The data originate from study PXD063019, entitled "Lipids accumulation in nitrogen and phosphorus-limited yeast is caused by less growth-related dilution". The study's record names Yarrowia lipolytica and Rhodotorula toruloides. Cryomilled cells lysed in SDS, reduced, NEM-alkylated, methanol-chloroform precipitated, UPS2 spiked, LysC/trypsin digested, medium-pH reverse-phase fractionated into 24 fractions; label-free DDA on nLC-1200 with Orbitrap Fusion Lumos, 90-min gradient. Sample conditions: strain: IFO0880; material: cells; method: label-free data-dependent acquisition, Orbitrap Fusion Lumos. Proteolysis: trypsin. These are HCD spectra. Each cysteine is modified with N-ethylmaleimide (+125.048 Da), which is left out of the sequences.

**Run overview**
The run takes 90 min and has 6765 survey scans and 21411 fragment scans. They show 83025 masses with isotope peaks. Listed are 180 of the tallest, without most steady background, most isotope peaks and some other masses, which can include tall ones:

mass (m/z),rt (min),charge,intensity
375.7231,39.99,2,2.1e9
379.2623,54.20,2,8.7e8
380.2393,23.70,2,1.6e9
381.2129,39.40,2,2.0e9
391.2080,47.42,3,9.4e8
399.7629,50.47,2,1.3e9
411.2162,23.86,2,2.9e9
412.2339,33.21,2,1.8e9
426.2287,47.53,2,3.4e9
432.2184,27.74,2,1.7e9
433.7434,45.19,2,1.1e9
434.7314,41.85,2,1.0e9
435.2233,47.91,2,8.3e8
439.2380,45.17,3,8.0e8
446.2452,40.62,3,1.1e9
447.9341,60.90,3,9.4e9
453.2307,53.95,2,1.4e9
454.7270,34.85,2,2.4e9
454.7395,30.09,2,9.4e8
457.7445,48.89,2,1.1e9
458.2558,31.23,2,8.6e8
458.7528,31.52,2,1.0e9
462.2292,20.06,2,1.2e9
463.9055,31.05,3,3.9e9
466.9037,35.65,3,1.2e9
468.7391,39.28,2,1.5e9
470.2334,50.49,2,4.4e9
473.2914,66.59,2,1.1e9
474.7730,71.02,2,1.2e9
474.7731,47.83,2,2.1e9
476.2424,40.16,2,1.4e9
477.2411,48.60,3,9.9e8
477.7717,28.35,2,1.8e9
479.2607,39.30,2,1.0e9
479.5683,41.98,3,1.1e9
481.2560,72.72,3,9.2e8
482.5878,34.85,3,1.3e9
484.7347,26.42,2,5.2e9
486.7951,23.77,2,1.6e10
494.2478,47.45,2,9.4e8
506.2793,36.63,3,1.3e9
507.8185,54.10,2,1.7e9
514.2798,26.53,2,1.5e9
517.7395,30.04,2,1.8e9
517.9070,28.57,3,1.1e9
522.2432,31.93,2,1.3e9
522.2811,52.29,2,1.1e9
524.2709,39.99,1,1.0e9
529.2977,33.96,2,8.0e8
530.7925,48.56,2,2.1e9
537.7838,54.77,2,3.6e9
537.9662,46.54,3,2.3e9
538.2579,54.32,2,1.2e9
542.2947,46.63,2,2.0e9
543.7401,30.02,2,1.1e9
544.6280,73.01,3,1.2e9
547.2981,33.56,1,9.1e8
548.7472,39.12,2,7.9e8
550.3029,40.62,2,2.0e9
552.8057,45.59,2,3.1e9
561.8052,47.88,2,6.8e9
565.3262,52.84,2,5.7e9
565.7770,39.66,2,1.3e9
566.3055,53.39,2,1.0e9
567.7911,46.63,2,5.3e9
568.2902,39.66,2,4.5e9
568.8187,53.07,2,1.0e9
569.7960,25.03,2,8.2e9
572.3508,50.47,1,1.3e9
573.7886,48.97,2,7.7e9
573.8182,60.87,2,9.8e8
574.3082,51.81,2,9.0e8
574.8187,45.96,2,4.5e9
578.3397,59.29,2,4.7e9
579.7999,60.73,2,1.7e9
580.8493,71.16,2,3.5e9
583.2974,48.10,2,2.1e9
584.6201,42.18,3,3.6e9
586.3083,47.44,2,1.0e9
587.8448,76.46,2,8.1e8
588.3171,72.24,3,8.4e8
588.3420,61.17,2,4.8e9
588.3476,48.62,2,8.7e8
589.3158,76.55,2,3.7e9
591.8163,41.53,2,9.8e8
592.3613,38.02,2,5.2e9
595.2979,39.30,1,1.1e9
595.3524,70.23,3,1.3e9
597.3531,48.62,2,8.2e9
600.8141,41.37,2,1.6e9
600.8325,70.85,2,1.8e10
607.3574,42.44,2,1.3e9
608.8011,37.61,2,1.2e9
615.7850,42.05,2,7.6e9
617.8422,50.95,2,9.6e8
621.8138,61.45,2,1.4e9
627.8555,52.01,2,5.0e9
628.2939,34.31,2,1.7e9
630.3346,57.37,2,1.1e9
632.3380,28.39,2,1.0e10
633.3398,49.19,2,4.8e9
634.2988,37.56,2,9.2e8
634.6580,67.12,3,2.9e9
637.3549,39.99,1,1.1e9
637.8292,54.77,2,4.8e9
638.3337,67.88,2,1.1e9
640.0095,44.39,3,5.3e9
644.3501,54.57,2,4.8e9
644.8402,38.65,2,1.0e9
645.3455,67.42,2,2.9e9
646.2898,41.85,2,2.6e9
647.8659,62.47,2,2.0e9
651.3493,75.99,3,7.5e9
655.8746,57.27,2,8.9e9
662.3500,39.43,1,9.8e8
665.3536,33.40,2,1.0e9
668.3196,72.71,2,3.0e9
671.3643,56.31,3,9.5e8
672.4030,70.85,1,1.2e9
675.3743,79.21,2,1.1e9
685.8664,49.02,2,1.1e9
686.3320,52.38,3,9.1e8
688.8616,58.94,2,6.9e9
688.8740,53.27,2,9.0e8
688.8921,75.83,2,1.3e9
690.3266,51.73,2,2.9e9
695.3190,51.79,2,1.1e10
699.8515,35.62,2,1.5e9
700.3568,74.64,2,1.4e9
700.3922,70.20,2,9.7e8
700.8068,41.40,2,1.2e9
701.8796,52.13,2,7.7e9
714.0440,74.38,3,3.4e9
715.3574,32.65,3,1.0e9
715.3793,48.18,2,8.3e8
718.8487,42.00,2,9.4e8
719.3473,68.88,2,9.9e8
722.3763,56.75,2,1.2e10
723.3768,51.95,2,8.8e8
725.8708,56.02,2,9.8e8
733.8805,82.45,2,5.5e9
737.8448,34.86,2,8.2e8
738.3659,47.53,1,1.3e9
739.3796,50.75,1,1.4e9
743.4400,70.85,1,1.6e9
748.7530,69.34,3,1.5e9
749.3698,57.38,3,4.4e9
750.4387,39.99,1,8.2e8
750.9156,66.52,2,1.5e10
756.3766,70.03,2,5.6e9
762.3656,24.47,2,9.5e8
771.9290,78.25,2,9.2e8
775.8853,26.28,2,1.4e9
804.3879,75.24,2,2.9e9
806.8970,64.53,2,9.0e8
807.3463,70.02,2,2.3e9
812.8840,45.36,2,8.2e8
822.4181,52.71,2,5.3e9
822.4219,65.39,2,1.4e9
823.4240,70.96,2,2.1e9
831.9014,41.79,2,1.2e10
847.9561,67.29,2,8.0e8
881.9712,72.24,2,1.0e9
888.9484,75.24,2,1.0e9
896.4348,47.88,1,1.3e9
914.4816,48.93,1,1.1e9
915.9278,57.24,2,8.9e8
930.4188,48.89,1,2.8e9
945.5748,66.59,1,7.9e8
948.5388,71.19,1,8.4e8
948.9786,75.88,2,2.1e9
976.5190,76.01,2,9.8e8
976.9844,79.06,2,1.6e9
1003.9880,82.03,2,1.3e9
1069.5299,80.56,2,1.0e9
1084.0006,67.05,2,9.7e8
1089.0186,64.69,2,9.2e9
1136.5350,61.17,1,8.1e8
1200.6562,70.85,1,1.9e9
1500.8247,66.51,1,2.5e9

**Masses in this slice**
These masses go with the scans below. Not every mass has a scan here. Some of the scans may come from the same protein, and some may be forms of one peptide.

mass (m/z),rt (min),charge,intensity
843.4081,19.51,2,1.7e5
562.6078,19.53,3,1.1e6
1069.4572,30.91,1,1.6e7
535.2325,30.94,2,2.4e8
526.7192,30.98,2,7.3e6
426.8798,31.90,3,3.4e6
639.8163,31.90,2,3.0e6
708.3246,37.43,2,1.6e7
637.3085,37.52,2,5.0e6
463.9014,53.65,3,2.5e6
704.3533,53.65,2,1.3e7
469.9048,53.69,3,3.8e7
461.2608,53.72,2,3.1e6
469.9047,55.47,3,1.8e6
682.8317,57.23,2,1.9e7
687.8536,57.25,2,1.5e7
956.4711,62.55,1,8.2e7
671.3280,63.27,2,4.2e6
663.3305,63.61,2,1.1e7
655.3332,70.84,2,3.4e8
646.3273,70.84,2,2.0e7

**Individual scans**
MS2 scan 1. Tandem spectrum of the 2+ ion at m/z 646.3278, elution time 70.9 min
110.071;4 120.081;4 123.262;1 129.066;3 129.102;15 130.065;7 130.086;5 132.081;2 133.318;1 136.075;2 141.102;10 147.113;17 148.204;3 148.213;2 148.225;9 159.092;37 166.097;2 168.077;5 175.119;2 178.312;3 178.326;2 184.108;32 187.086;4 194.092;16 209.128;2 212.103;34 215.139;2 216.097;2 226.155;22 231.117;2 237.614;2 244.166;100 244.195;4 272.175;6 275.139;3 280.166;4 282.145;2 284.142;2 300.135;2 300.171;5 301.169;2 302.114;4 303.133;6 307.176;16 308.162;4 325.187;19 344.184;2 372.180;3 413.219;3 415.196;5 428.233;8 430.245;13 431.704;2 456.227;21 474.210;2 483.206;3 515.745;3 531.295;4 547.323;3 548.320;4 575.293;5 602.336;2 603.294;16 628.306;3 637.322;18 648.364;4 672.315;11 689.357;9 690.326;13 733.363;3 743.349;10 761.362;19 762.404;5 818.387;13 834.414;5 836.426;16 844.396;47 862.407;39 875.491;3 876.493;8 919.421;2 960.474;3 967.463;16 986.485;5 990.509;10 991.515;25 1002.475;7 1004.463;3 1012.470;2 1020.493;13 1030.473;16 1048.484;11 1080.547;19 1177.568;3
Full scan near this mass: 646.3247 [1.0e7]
Hits: {"QT[-18.0106]LMFSATWPK": "90%"}
Protein: RNA helicase (FGENESH: predicted gene_14.60, A0A0K3CLW6)
Assigned peaks: 147.113 [y1]; 244.166 [y2]; 430.245 [y3]; 531.295 [y4]; 602.336 [y5]; 689.357 [y6]; 836.426 [y7]; 967.463 [y8]; 1080.547 [y9]; 212.103 [b2]; 325.187 [b3]; 456.227 [b4]; 603.294 [b5]; 690.326 [b6]; 761.362 [b7]; 862.407 [b8]; 1048.484 [b9]; 129.102 [y1-H2O]; 130.086 [y1-NH3]; 226.155 [y2-H2O]; 413.219 [y3-NH3]; 194.092 [b2-H2O]; 307.176 [b3-H2O]; 308.162 [b3-NH3]; 672.315 [b6-H2O]; 743.349 [b7-H2O]; 844.396 [b8-H2O]; 1030.473 [b9-H2O]; 184.108 [a2]; 428.233 [a4]; 733.363 [a7]; 834.414 [a8]; 1020.493 [a9]; 637.322 [p-H2O 2+]; 120.081 [imm F]; 159.092 [imm W]

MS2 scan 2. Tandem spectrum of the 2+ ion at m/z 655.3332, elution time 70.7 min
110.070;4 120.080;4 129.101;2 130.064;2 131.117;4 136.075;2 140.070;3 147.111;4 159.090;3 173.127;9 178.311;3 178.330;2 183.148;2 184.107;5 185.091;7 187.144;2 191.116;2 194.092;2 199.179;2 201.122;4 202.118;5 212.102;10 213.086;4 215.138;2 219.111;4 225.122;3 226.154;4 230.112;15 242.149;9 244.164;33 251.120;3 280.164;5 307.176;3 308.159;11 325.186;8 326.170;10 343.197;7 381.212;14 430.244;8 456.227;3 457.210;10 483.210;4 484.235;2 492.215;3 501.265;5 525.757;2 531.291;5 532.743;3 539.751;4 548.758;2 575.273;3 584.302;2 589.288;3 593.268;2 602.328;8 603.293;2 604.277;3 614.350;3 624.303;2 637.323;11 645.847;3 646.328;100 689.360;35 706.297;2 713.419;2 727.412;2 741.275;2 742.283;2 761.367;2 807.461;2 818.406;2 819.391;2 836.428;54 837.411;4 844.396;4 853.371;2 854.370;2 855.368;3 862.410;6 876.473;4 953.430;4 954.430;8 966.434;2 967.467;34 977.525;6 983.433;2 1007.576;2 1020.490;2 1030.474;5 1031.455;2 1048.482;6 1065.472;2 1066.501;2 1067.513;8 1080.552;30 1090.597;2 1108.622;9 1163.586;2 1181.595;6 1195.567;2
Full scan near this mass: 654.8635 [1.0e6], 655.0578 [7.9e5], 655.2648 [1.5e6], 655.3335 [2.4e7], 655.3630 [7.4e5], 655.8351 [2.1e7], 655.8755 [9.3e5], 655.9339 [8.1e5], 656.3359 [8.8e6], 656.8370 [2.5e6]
Compared with scan 1, this peptide measures about 18.01 Da heavier. The peaks in common include scan 1's y2, y3, y4, y5, y6, y7, y8 and y9. Shifted by that mass: that scan's b2 to 230.112, b3 to 343.197, b9 to 1066.501.
Hits: {"QTLMFSATWPK": "99%"}
Protein: RNA helicase (FGENESH: predicted gene_14.60, A0A0K3CLW6)
Assigned peaks: 147.111 [y1]; 244.164 [y2]; 430.244 [y3]; 531.291 [y4]; 602.328 [y5]; 689.360 [y6]; 836.428 [y7]; 967.467 [y8]; 484.235 [y8 2+]; 1080.552 [y9]; 1181.595 [y10]; 230.112 [b2]; 343.197 [b3]; 1066.501 [b9]; 129.101 [y1-H2O]; 226.154 [y2-H2O]; 1163.586 [y10-H2O]; 212.102 [b2-H2O]; 213.086 [b2-NH3]; 325.186 [b3-H2O]; 326.170 [b3-NH3]; 456.227 [b4-H2O]; 457.210 [b4-NH3]; 603.293 [b5-H2O]; 604.277 [b5-NH3]; 761.367 [b7-H2O]; 862.410 [b8-H2O]; 1048.482 [b9-H2O]; 202.118 [a2]; 646.328 [p-H2O 2+]; 187.144 [internal TL-CO]; 215.138 [internal TL]; 120.080 [imm F]; 159.090 [imm W]

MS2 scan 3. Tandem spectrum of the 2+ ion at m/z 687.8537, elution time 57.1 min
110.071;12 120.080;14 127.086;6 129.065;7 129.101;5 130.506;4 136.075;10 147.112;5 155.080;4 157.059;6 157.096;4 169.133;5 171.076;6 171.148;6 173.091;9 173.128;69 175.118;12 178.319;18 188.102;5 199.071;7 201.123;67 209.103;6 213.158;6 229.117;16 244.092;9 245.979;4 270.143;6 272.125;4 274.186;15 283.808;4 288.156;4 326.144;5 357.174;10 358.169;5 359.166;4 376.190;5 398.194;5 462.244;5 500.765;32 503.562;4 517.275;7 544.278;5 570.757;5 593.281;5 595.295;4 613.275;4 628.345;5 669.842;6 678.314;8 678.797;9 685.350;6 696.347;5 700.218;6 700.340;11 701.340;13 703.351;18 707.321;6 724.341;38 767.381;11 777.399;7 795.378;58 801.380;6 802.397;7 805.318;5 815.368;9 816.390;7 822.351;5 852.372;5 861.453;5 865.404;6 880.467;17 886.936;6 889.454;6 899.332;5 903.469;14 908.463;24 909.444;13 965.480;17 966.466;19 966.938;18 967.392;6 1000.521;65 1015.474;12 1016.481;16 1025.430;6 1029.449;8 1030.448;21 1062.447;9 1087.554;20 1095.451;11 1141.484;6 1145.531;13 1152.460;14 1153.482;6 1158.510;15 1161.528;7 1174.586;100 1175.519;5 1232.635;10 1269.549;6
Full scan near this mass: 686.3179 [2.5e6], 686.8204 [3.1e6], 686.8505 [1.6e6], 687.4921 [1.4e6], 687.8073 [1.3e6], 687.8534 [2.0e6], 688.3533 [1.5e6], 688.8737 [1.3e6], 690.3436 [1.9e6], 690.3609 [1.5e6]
Hits: {"TVSSPSLWQDVR": "99%"}
Protein: Ubiquitin-like domain-containing protein (FGENESH: predicted gene_18.84, A0A0K3CS56)
Assigned peaks: 175.118 [y1]; 274.186 [y2]; 517.275 [y4]; 703.351 [y5]; 903.469 [y7]; 1000.521 [y8]; 500.765 [y8 2+]; 1087.554 [y9]; 544.278 [y9 2+]; 1174.586 [y10]; 201.123 [b2]; 288.156 [b3]; 685.350 [y5-H2O]; 270.143 [b3-H2O]; 357.174 [b4-H2O]; 173.128 [a2]; 272.125 [internal SSP]

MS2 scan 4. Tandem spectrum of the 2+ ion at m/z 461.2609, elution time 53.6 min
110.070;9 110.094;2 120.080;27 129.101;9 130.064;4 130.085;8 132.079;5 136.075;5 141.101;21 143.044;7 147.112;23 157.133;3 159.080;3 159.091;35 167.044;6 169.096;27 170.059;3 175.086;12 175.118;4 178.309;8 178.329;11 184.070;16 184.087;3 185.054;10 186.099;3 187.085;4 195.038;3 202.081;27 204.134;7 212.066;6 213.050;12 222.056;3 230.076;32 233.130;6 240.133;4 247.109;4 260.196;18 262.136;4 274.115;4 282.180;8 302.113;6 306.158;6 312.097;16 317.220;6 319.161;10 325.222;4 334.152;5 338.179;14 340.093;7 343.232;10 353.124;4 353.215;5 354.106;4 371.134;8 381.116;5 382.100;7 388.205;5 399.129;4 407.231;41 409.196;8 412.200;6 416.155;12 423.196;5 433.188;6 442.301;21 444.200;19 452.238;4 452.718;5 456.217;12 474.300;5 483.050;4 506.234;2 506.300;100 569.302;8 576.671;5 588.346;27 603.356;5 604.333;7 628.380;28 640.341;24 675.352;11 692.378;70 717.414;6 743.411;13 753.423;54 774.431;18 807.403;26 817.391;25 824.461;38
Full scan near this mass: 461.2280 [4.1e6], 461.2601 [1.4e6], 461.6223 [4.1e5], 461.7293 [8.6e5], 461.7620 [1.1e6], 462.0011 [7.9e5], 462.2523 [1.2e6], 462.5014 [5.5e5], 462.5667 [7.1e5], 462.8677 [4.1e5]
Hits: {"PALAIHGDK": "99%"}
Protein: RNA helicase (FGENESH: predicted gene_14.60, A0A0K3CLW6)
Assigned peaks: 147.112 [y1]; 262.136 [y2]; 319.161 [y3]; 456.217 [y4]; 569.302 [y5]; 640.341 [y6]; 753.423 [y7]; 824.461 [y8]; 169.096 [b2]; 282.180 [b3]; 353.215 [b4]; 603.356 [b6]; 388.205 [b8 2+]; 129.101 [y1-H2O]; 130.085 [y1-NH3]; 141.101 [a2]; 325.222 [a4]; 423.196 [internal IHGD]; 110.070 [imm H]

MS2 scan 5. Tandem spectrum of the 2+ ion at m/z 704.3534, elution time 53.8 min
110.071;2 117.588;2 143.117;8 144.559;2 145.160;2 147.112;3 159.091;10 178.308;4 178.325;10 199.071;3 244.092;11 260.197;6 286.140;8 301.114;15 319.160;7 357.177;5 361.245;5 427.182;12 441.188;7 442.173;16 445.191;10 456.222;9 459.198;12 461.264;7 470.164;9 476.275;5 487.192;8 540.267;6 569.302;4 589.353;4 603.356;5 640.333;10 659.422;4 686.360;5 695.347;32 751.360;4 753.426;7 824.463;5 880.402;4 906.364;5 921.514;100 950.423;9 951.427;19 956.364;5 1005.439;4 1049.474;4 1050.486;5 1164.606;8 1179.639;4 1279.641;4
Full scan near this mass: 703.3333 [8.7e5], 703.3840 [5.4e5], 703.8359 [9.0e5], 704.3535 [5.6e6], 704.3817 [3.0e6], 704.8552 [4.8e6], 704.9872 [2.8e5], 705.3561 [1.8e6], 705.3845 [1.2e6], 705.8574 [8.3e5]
Against scan 4, the neutral mass is about 486.18 Da heavier. Recurring here: that scan's y1, y3, y4, y5, y6, y7 and y8.
Hits: {"QDGWPALAIHGDK": "99%"}
Protein: RNA helicase (FGENESH: predicted gene_14.60, A0A0K3CLW6)
Assigned peaks: 147.112 [y1]; 319.160 [y3]; 456.222 [y4]; 569.302 [y5]; 640.333 [y6]; 753.426 [y7]; 824.463 [y8]; 921.514 [y9]; 461.264 [y9 2+]; 1164.606 [y11]; 1279.641 [y12]; 244.092 [b2]; 301.114 [b3]; 487.192 [b4]; 470.164 [b4-NH3]; 459.198 [a4]; 695.347 [p-H2O 2+]; 603.356 [internal PALAIH]; 110.071 [imm H]; 159.091 [imm W]

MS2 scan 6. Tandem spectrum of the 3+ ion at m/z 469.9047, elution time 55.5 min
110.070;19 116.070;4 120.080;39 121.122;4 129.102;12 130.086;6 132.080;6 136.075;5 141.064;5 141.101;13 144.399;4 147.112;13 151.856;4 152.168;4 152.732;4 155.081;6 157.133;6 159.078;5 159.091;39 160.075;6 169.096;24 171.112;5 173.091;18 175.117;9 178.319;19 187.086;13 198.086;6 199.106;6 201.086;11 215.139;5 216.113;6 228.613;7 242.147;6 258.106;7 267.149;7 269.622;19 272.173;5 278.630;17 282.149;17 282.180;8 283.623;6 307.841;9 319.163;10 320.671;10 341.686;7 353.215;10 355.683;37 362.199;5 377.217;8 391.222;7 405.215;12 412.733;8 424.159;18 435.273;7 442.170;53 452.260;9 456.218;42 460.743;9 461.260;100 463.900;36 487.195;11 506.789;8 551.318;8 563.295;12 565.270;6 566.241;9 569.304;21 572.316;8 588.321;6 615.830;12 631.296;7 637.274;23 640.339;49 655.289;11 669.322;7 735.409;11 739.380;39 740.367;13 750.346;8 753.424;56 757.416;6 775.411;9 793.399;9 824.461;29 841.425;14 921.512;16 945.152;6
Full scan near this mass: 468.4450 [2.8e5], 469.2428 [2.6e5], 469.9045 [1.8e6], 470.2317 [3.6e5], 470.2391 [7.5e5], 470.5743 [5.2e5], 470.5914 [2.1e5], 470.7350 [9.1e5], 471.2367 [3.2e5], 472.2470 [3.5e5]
The same neutral mass as scan 5, in a different charge state, but 2 min later. Recurring here: that scan's y3, y4, y5, y6, y7, y8, y9 and y9 2+.
Hits: {"QDGWPALAIHGDK": "99%"}
Protein: RNA helicase (FGENESH: predicted gene_14.60, A0A0K3CLW6)
Assigned peaks: 147.112 [y1]; 319.163 [y3]; 456.218 [y4]; 228.613 [y4 2+]; 569.304 [y5]; 640.339 [y6]; 320.671 [y6 2+]; 753.424 [y7]; 377.217 [y7 2+]; 824.461 [y8]; 412.733 [y8 2+]; 921.512 [y9]; 461.260 [y9 2+]; 487.195 [b4]; 655.289 [b6]; 631.296 [b12 2+]; 129.102 [y1-H2O]; 130.086 [y1-NH3]; 735.409 [y7-H2O]; 452.260 [y9-H2O 2+]; 566.241 [b5-H2O]; 637.274 [b6-H2O]; 750.346 [b7-H2O]; 565.270 [b11-NH3 2+]; 463.900 [p-H2O 3+]; 141.101 [internal PA-CO]; 169.096 [internal PA]; 282.180 [internal PAL]; 353.215 [internal PALA]; 435.273 [internal LAIH]; 110.070 [imm H]; 159.091 [imm W]

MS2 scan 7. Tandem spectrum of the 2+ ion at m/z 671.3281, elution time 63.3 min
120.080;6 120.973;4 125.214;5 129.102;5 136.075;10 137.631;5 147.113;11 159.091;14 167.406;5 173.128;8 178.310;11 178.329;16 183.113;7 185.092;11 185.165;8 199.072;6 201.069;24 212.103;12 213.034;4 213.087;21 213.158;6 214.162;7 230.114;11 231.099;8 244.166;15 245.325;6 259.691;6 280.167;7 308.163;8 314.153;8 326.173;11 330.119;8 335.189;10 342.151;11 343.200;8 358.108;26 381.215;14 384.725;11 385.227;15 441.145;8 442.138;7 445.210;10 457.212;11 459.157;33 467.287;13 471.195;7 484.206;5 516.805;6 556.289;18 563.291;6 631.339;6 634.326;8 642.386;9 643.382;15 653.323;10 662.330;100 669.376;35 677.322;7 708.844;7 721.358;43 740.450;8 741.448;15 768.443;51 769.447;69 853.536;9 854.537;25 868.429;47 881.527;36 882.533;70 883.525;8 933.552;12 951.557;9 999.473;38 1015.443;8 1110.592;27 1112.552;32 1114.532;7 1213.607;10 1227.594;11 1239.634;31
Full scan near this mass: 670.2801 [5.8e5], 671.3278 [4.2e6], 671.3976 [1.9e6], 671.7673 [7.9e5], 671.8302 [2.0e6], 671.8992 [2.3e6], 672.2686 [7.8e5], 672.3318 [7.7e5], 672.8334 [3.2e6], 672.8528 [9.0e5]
Relative to scan 2, the neutral mass is about 31.99 Da heavier. Recurring here: scan 2's b2, b3, y1 and y2. Moved by the same mass: scan 2's y4 to 563.291, y5 to 634.326, y6 to 721.358, y7 to 868.429, y8 to 999.473.
Hits: {"QTLMFSATW[+31.9898]PK": "90%"}
Protein: RNA helicase (FGENESH: predicted gene_14.60, A0A0K3CLW6)
Assigned peaks: 147.113 [y1]; 244.166 [y2]; 563.291 [y4]; 634.326 [y5]; 721.358 [y6]; 868.429 [y7]; 999.473 [y8]; 1112.552 [y9]; 1213.607 [y10]; 230.114 [b2]; 343.200 [b3]; 129.102 [y1-H2O]; 445.210 [y3-NH3]; 212.103 [b2-H2O]; 213.087 [b2-NH3]; 326.173 [b3-NH3]; 457.212 [b4-NH3]; 662.330 [p-H2O 2+]; 120.080 [imm F]; 159.091 [imm W]

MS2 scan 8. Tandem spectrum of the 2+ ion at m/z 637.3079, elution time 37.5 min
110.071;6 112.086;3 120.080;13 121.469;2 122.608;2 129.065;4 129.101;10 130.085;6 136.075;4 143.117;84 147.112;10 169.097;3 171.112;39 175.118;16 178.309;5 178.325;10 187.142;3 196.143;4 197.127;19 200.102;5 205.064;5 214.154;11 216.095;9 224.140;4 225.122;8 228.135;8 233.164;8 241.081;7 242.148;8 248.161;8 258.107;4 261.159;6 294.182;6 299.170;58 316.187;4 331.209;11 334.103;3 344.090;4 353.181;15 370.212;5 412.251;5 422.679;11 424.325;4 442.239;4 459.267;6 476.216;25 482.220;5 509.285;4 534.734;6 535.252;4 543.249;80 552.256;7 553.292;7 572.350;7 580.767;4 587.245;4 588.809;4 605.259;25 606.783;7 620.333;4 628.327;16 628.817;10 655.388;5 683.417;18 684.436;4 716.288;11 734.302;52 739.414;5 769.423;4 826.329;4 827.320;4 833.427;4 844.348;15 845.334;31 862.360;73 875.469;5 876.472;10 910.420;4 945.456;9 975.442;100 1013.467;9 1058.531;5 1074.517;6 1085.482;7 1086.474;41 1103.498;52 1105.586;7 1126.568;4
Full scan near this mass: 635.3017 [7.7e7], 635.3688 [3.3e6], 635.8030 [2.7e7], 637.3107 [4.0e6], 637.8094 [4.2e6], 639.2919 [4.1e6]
Hits: {"AVQIQEECTK": "99%"}
Protein: RNA helicase (FGENESH: predicted gene_14.60, A0A0K3CLW6)
Assigned peaks: 147.112 [y1]; 248.161 [y2]; 476.216 [y3]; 605.259 [y4]; 734.302 [y5]; 862.360 [y6]; 975.442 [y7]; 1103.498 [y8]; 552.256 [y8 2+]; 171.112 [b2]; 299.170 [b3]; 412.251 [b4]; 129.101 [y1-H2O]; 130.085 [y1-NH3]; 587.245 [y4-H2O]; 716.288 [y5-H2O]; 844.348 [y6-H2O]; 845.334 [y6-NH3]; 422.679 [y6-H2O 2+]; 1085.482 [y8-H2O]; 1086.474 [y8-NH3]; 543.249 [y8-H2O 2+]; 143.117 [a2]; 214.154 [internal QI-CO]; 228.135 [internal VQ]; 242.148 [internal QI]; 258.107 [internal QE]

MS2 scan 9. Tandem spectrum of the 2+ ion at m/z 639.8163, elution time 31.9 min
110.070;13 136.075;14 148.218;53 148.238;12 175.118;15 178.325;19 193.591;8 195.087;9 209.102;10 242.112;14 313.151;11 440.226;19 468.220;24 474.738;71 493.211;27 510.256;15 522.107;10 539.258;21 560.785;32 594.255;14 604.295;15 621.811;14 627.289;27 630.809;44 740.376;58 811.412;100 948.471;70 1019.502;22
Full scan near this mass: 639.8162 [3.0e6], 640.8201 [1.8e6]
Hits: {"ASTAHALTMGYR": "99%"}
Protein: FGENESH: predicted gene_17.15 protein (FGENESH: predicted gene_17.15, A0A0K3CVH3)
Assigned peaks: 175.118 [y1]; 627.289 [y5]; 740.376 [y6]; 811.412 [y7]; 948.471 [y8]; 474.738 [y8 2+]; 1019.502 [y9]; 510.256 [y9 2+]; 560.785 [y10 2+]; 604.295 [y11 2+]; 468.220 [b5]; 539.258 [b6]; 242.112 [b3-H2O]; 313.151 [b4-H2O]; 440.226 [a5]; 630.809 [p-H2O 2+]; 209.102 [internal AH]; 110.070 [imm H]; 136.075 [imm Y]

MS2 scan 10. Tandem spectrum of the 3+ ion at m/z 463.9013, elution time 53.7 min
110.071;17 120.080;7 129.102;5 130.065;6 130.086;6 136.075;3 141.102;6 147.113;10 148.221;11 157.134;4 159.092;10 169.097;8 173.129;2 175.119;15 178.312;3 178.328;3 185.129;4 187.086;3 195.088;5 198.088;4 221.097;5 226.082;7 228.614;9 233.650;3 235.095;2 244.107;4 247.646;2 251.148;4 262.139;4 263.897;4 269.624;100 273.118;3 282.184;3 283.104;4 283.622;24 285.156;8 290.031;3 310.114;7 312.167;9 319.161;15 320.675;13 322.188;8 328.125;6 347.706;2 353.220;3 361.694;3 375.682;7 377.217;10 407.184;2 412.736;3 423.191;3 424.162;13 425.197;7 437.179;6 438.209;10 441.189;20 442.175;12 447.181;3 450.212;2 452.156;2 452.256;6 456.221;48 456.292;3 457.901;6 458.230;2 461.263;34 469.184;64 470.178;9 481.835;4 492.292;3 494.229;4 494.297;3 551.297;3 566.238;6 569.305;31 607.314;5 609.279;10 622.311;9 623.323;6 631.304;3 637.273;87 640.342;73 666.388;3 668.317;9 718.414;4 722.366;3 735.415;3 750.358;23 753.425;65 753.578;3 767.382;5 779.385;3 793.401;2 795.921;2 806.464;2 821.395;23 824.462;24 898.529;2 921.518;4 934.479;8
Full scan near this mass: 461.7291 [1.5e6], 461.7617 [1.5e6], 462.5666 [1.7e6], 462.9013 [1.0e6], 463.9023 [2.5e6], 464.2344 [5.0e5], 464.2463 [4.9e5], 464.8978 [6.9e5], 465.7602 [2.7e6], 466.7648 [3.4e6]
Against scan 5, this peptide measures about 18.01 Da lighter. The peaks in common include that scan's y3, y4, y5, y6, y7, y8, y9 and y9 2+. Moved by the same mass: that scan's b2 to 226.082, b3 to 283.104, b4 to 469.184.
Hits: {"QD[-18.0106]GWPALAIHGDK": "85%", "something else": "15%"}
Protein: RNA helicase (FGENESH: predicted gene_14.60, A0A0K3CLW6)
Assigned peaks: 147.113 [y1]; 262.139 [y2]; 319.161 [y3]; 456.221 [y4]; 228.614 [y4 2+]; 569.305 [y5]; 285.156 [y5 2+]; 640.342 [y6]; 320.675 [y6 2+]; 753.425 [y7]; 377.217 [y7 2+]; 824.462 [y8]; 412.736 [y8 2+]; 921.518 [y9]; 461.263 [y9 2+]; 226.082 [b2]; 283.104 [b3]; 469.184 [b4]; 566.238 [b5]; 637.273 [b6]; 750.358 [b7]; 821.395 [b8]; 934.479 [b9]; 129.102 [y1-H2O]; 130.086 [y1-NH3]; 438.209 [y4-H2O]; 551.297 [y5-H2O]; 735.415 [y7-H2O]; 452.256 [y9-H2O 2+]; 622.311 [y12-H2O 2+]; 452.156 [b4-NH3]; 198.088 [a2]; 441.189 [a4]; 609.279 [a6]; 722.366 [a7]; 793.401 [a8]; 457.901 [p-H2O 3+]; 458.230 [p-NH3 3+]; 141.102 [internal PA-CO]; 157.134 [internal AL-CO]; 169.097 [internal PA]; 185.129 [internal AL]; 195.088 [internal HG]; 244.107 [internal GW]; 251.148 [internal IH]; 310.114 [internal HGD]; 322.188 [internal AIH]; 353.220 [internal PALA]; 110.071 [imm H]; 159.092 [imm W]

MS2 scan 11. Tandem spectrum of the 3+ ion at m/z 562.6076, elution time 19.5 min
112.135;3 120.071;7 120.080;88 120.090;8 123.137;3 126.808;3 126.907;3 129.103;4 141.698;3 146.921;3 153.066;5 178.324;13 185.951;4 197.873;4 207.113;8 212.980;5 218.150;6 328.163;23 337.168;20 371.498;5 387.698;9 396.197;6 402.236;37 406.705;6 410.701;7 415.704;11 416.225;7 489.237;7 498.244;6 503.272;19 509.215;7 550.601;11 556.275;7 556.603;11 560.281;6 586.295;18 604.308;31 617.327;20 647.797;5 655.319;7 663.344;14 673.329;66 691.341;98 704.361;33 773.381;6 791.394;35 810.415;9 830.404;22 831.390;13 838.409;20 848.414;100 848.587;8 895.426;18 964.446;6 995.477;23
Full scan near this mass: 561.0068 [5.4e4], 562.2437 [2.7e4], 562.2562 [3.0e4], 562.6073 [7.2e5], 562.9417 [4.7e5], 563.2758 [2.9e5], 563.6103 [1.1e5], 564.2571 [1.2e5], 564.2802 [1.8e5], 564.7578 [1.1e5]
Hits: {"RTASSTSFGSSNTPSAK": "99%"}
Protein: Impact-like protein (Rt10032_c13g5083, A0A511KMG7)
Assigned peaks: 218.150 [y2]; 402.236 [y4]; 617.327 [y6]; 704.361 [y7]; 791.394 [y8]; 396.197 [y8 2+]; 848.414 [y9]; 995.477 [y10]; 498.244 [y10 2+]; 416.225 [b4]; 604.308 [b6]; 691.341 [b7]; 838.409 [b8]; 895.426 [b9]; 129.103 [y1-H2O]; 773.381 [y8-H2O]; 830.404 [y9-H2O]; 831.390 [y9-NH3]; 415.704 [y9-H2O 2+]; 489.237 [y10-H2O 2+]; 586.295 [b6-H2O]; 673.329 [b7-H2O]; 337.168 [b7-H2O 2+]; 410.701 [b8-H2O 2+]; 964.446 [b10-H2O]; 663.344 [a7]; 810.415 [a8]; 556.603 [p-H2O 3+]; 120.080 [imm F]

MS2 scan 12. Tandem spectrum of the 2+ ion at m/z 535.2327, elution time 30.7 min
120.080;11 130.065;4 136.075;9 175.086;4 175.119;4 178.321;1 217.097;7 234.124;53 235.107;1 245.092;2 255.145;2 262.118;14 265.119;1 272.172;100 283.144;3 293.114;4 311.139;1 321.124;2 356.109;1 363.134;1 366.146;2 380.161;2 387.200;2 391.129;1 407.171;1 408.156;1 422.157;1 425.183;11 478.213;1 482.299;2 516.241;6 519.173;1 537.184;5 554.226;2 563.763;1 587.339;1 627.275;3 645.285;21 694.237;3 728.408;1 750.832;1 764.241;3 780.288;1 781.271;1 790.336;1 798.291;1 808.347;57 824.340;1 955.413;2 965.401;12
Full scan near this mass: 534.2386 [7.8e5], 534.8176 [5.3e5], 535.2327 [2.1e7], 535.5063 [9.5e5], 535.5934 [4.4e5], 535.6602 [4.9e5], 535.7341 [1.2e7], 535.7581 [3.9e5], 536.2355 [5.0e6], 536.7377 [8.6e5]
Hits: {"NFYEEDPR": "99%"}
Protein: RNA helicase (FGENESH: predicted gene_14.60, A0A0K3CLW6)
Assigned peaks: 175.119 [y1]; 272.172 [y2]; 387.200 [y3]; 516.241 [y4]; 645.285 [y5]; 808.347 [y6]; 955.413 [y7]; 478.213 [y7 2+]; 262.118 [b2]; 425.183 [b3]; 554.226 [b4]; 798.291 [b6]; 255.145 [y2-NH3]; 627.275 [y5-H2O]; 790.336 [y6-H2O]; 245.092 [b2-NH3]; 407.171 [b3-H2O]; 408.156 [b3-NH3]; 780.288 [b6-H2O]; 781.271 [b6-NH3]; 234.124 [a2]; 265.119 [internal YE-CO]; 283.144 [internal FY-CO]; 293.114 [internal YE]; 311.139 [internal FY]; 422.157 [internal YEE]; 537.184 [internal YEED]; 120.080 [imm F]; 136.075 [imm Y]

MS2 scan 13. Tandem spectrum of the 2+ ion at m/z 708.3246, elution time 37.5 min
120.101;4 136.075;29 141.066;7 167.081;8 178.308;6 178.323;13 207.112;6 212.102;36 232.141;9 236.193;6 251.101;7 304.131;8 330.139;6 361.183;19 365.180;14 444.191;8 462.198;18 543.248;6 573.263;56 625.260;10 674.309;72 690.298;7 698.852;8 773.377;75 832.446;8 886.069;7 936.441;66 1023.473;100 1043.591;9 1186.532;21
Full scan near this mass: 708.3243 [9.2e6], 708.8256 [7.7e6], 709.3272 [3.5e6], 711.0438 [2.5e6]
Hits: {"GTAYSYVTPDQ[+0.9840]GR": "99%"}
Protein: RNA helicase (FGENESH: predicted gene_14.60, A0A0K3CLW6)
Assigned peaks: 232.141 [y2]; 361.183 [y3]; 573.263 [y5]; 674.309 [y6]; 773.377 [y7]; 936.441 [y8]; 1023.473 [y9]; 1186.532 [y10]; 141.066 [b2-H2O]; 212.102 [b3-H2O]; 462.198 [b5-H2O]; 625.260 [b6-H2O]; 251.101 [internal YS]; 136.075 [imm Y]

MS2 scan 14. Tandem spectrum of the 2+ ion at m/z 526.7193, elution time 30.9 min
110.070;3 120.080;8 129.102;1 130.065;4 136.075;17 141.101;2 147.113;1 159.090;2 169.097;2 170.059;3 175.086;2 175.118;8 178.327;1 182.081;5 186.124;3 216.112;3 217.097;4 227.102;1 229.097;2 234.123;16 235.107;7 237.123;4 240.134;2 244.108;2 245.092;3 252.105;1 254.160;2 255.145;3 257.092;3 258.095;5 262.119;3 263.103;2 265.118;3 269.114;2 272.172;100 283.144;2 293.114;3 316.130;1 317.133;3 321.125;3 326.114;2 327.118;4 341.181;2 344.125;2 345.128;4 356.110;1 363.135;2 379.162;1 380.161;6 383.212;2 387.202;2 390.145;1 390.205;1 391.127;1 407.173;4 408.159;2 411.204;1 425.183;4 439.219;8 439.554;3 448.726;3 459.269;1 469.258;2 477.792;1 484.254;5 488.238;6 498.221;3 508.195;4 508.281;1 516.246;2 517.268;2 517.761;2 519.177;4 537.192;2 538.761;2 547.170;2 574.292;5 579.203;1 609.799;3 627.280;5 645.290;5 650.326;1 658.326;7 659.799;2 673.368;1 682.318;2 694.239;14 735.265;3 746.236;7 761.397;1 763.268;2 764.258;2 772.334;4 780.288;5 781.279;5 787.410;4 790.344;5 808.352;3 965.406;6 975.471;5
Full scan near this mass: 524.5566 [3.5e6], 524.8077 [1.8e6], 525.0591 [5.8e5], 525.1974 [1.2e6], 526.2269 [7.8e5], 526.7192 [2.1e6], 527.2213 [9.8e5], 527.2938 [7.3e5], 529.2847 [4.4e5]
Relative to scan 12, the neutral mass is about 17.03 Da lighter. Shared peaks include scan 12's y1, y2, y3, y4, y5 and y6. Shifted by that mass: scan 12's b2 to 245.092, b3 to 408.159, b4 to 537.192, b6 to 781.279.
Hits: {"N[-17.0265]FYEEDPR": "75%", "something else": "25%"}
Protein: RNA helicase (FGENESH: predicted gene_14.60, A0A0K3CLW6), if the peptide is right
Assigned peaks: 175.118 [y1]; 272.172 [y2]; 387.202 [y3]; 516.246 [y4]; 645.290 [y5]; 808.352 [y6]; 245.092 [b2]; 408.159 [b3]; 537.192 [b4]; 781.279 [b6]; 255.145 [y2-NH3]; 627.280 [y5-H2O]; 790.344 [y6-H2O]; 390.145 [b3-H2O]; 391.127 [b3-NH3]; 763.268 [b6-H2O]; 764.258 [b6-NH3]; 217.097 [a2]; 380.161 [a3]; 265.118 [internal YE-CO]; 293.114 [internal YE]; 120.080 [imm F]; 136.075 [imm Y]

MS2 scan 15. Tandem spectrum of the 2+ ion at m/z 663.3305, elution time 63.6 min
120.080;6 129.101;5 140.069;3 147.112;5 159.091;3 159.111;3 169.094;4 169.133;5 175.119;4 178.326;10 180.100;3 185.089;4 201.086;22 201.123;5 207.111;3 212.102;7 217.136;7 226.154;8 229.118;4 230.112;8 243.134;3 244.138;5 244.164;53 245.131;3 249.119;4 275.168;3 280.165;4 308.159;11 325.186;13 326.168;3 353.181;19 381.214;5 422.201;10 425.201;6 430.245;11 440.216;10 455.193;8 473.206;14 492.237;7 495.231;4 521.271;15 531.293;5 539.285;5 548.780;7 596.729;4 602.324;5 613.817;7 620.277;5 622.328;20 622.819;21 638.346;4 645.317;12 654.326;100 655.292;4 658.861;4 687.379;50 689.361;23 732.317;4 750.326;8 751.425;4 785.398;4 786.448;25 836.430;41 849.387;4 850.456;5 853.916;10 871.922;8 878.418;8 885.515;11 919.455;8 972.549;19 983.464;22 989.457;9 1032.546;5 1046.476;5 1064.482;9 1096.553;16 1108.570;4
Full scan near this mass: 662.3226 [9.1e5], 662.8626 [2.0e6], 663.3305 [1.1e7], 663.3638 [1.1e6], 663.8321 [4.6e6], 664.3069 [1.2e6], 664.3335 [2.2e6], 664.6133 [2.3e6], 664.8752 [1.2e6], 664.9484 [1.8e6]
Relative to scan 2, the neutral mass is about 15.99 Da heavier. Shared peaks include that scan's b2, y1, y2, y3, y4, y5, y6 and y7. Shifted by that mass, divided by the ion's charge: that scan's y8 to 983.464, y8 2+ to 492.237, y9 to 1096.553.
Hits: {"QTLM[+15.9949]FSATWPK": "99%"}
Protein: RNA helicase (FGENESH: predicted gene_14.60, A0A0K3CLW6)
Assigned peaks: 147.112 [y1]; 244.164 [y2]; 430.245 [y3]; 531.293 [y4]; 602.324 [y5]; 689.361 [y6]; 836.430 [y7]; 983.464 [y8]; 492.237 [y8 2+]; 1096.553 [y9]; 548.780 [y9 2+]; 230.112 [b2]; 129.101 [y1-H2O]; 226.154 [y2-H2O]; 1032.546 [y9-CH4SO]; 212.102 [b2-H2O]; 325.186 [b3-H2O]; 326.168 [b3-NH3]; 473.206 [b4-NH3]; 620.277 [b5-NH3]; 878.418 [b8-H2O]; 1064.482 [b9-H2O]; 654.326 [p-H2O 2+]; 120.080 [imm F]; 159.091 [imm W]

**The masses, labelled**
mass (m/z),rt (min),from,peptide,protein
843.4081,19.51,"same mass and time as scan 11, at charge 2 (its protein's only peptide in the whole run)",RTASSTSFGSSNTPSAK,Impact-like protein (A0A511KMG7) (rests on one peptide)
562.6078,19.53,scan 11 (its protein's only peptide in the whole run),RTASSTSFGSSNTPSAK,Impact-like protein (A0A511KMG7) (rests on one peptide)
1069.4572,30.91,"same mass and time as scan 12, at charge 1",NFYEEDPR,RNA helicase (A0A0K3CLW6)
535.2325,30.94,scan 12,NFYEEDPR,RNA helicase (A0A0K3CLW6)
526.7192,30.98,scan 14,N[-17.0265]FYEEDPR (uncertain),"RNA helicase (A0A0K3CLW6), if the peptide is right"
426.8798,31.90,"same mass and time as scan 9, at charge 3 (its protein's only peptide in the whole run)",ASTAHALTMGYR,FGENESH: predicted gene_17.15 protein (A0A0K3CVH3) (rests on one peptide)
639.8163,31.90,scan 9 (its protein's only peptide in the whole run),ASTAHALTMGYR,FGENESH: predicted gene_17.15 protein (A0A0K3CVH3) (rests on one peptide)
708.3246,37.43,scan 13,GTAYSYVTPDQ[+0.9840]GR,RNA helicase (A0A0K3CLW6)
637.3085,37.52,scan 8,AVQIQEECTK,RNA helicase (A0A0K3CLW6)
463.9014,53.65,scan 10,QD[-18.0106]GWPALAIHGDK,RNA helicase (A0A0K3CLW6)
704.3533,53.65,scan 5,QDGWPALAIHGDK,RNA helicase (A0A0K3CLW6)
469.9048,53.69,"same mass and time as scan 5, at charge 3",QDGWPALAIHGDK,RNA helicase (A0A0K3CLW6)
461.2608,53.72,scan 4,PALAIHGDK,RNA helicase (A0A0K3CLW6)
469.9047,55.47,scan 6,QDGWPALAIHGDK,RNA helicase (A0A0K3CLW6)
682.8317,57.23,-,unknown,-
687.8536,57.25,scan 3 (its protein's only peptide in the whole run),TVSSPSLWQDVR,Ubiquitin-like domain-containing protein (A0A0K3CS56) (rests on one peptide)
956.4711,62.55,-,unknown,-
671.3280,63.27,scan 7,QTLMFSATW[+31.9898]PK,RNA helicase (A0A0K3CLW6)
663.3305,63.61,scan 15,QTLM[+15.9949]FSATWPK,RNA helicase (A0A0K3CLW6)
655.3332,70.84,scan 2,QTLMFSATWPK,RNA helicase (A0A0K3CLW6)
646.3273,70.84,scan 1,QT[-18.0106]LMFSATWPK,RNA helicase (A0A0K3CLW6)

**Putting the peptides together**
- Scans 1, 2, 4, 5, 6, 7, 8, 10, 12, 13 and 15: 6 peptides of RNA helicase (FGENESH: predicted gene_14.60, A0A0K3CLW6). These scans cover residues 84-91, 207-216, 301-311, 389-401 and 465-477 of its 556 residues. Scan 14 may belong here too.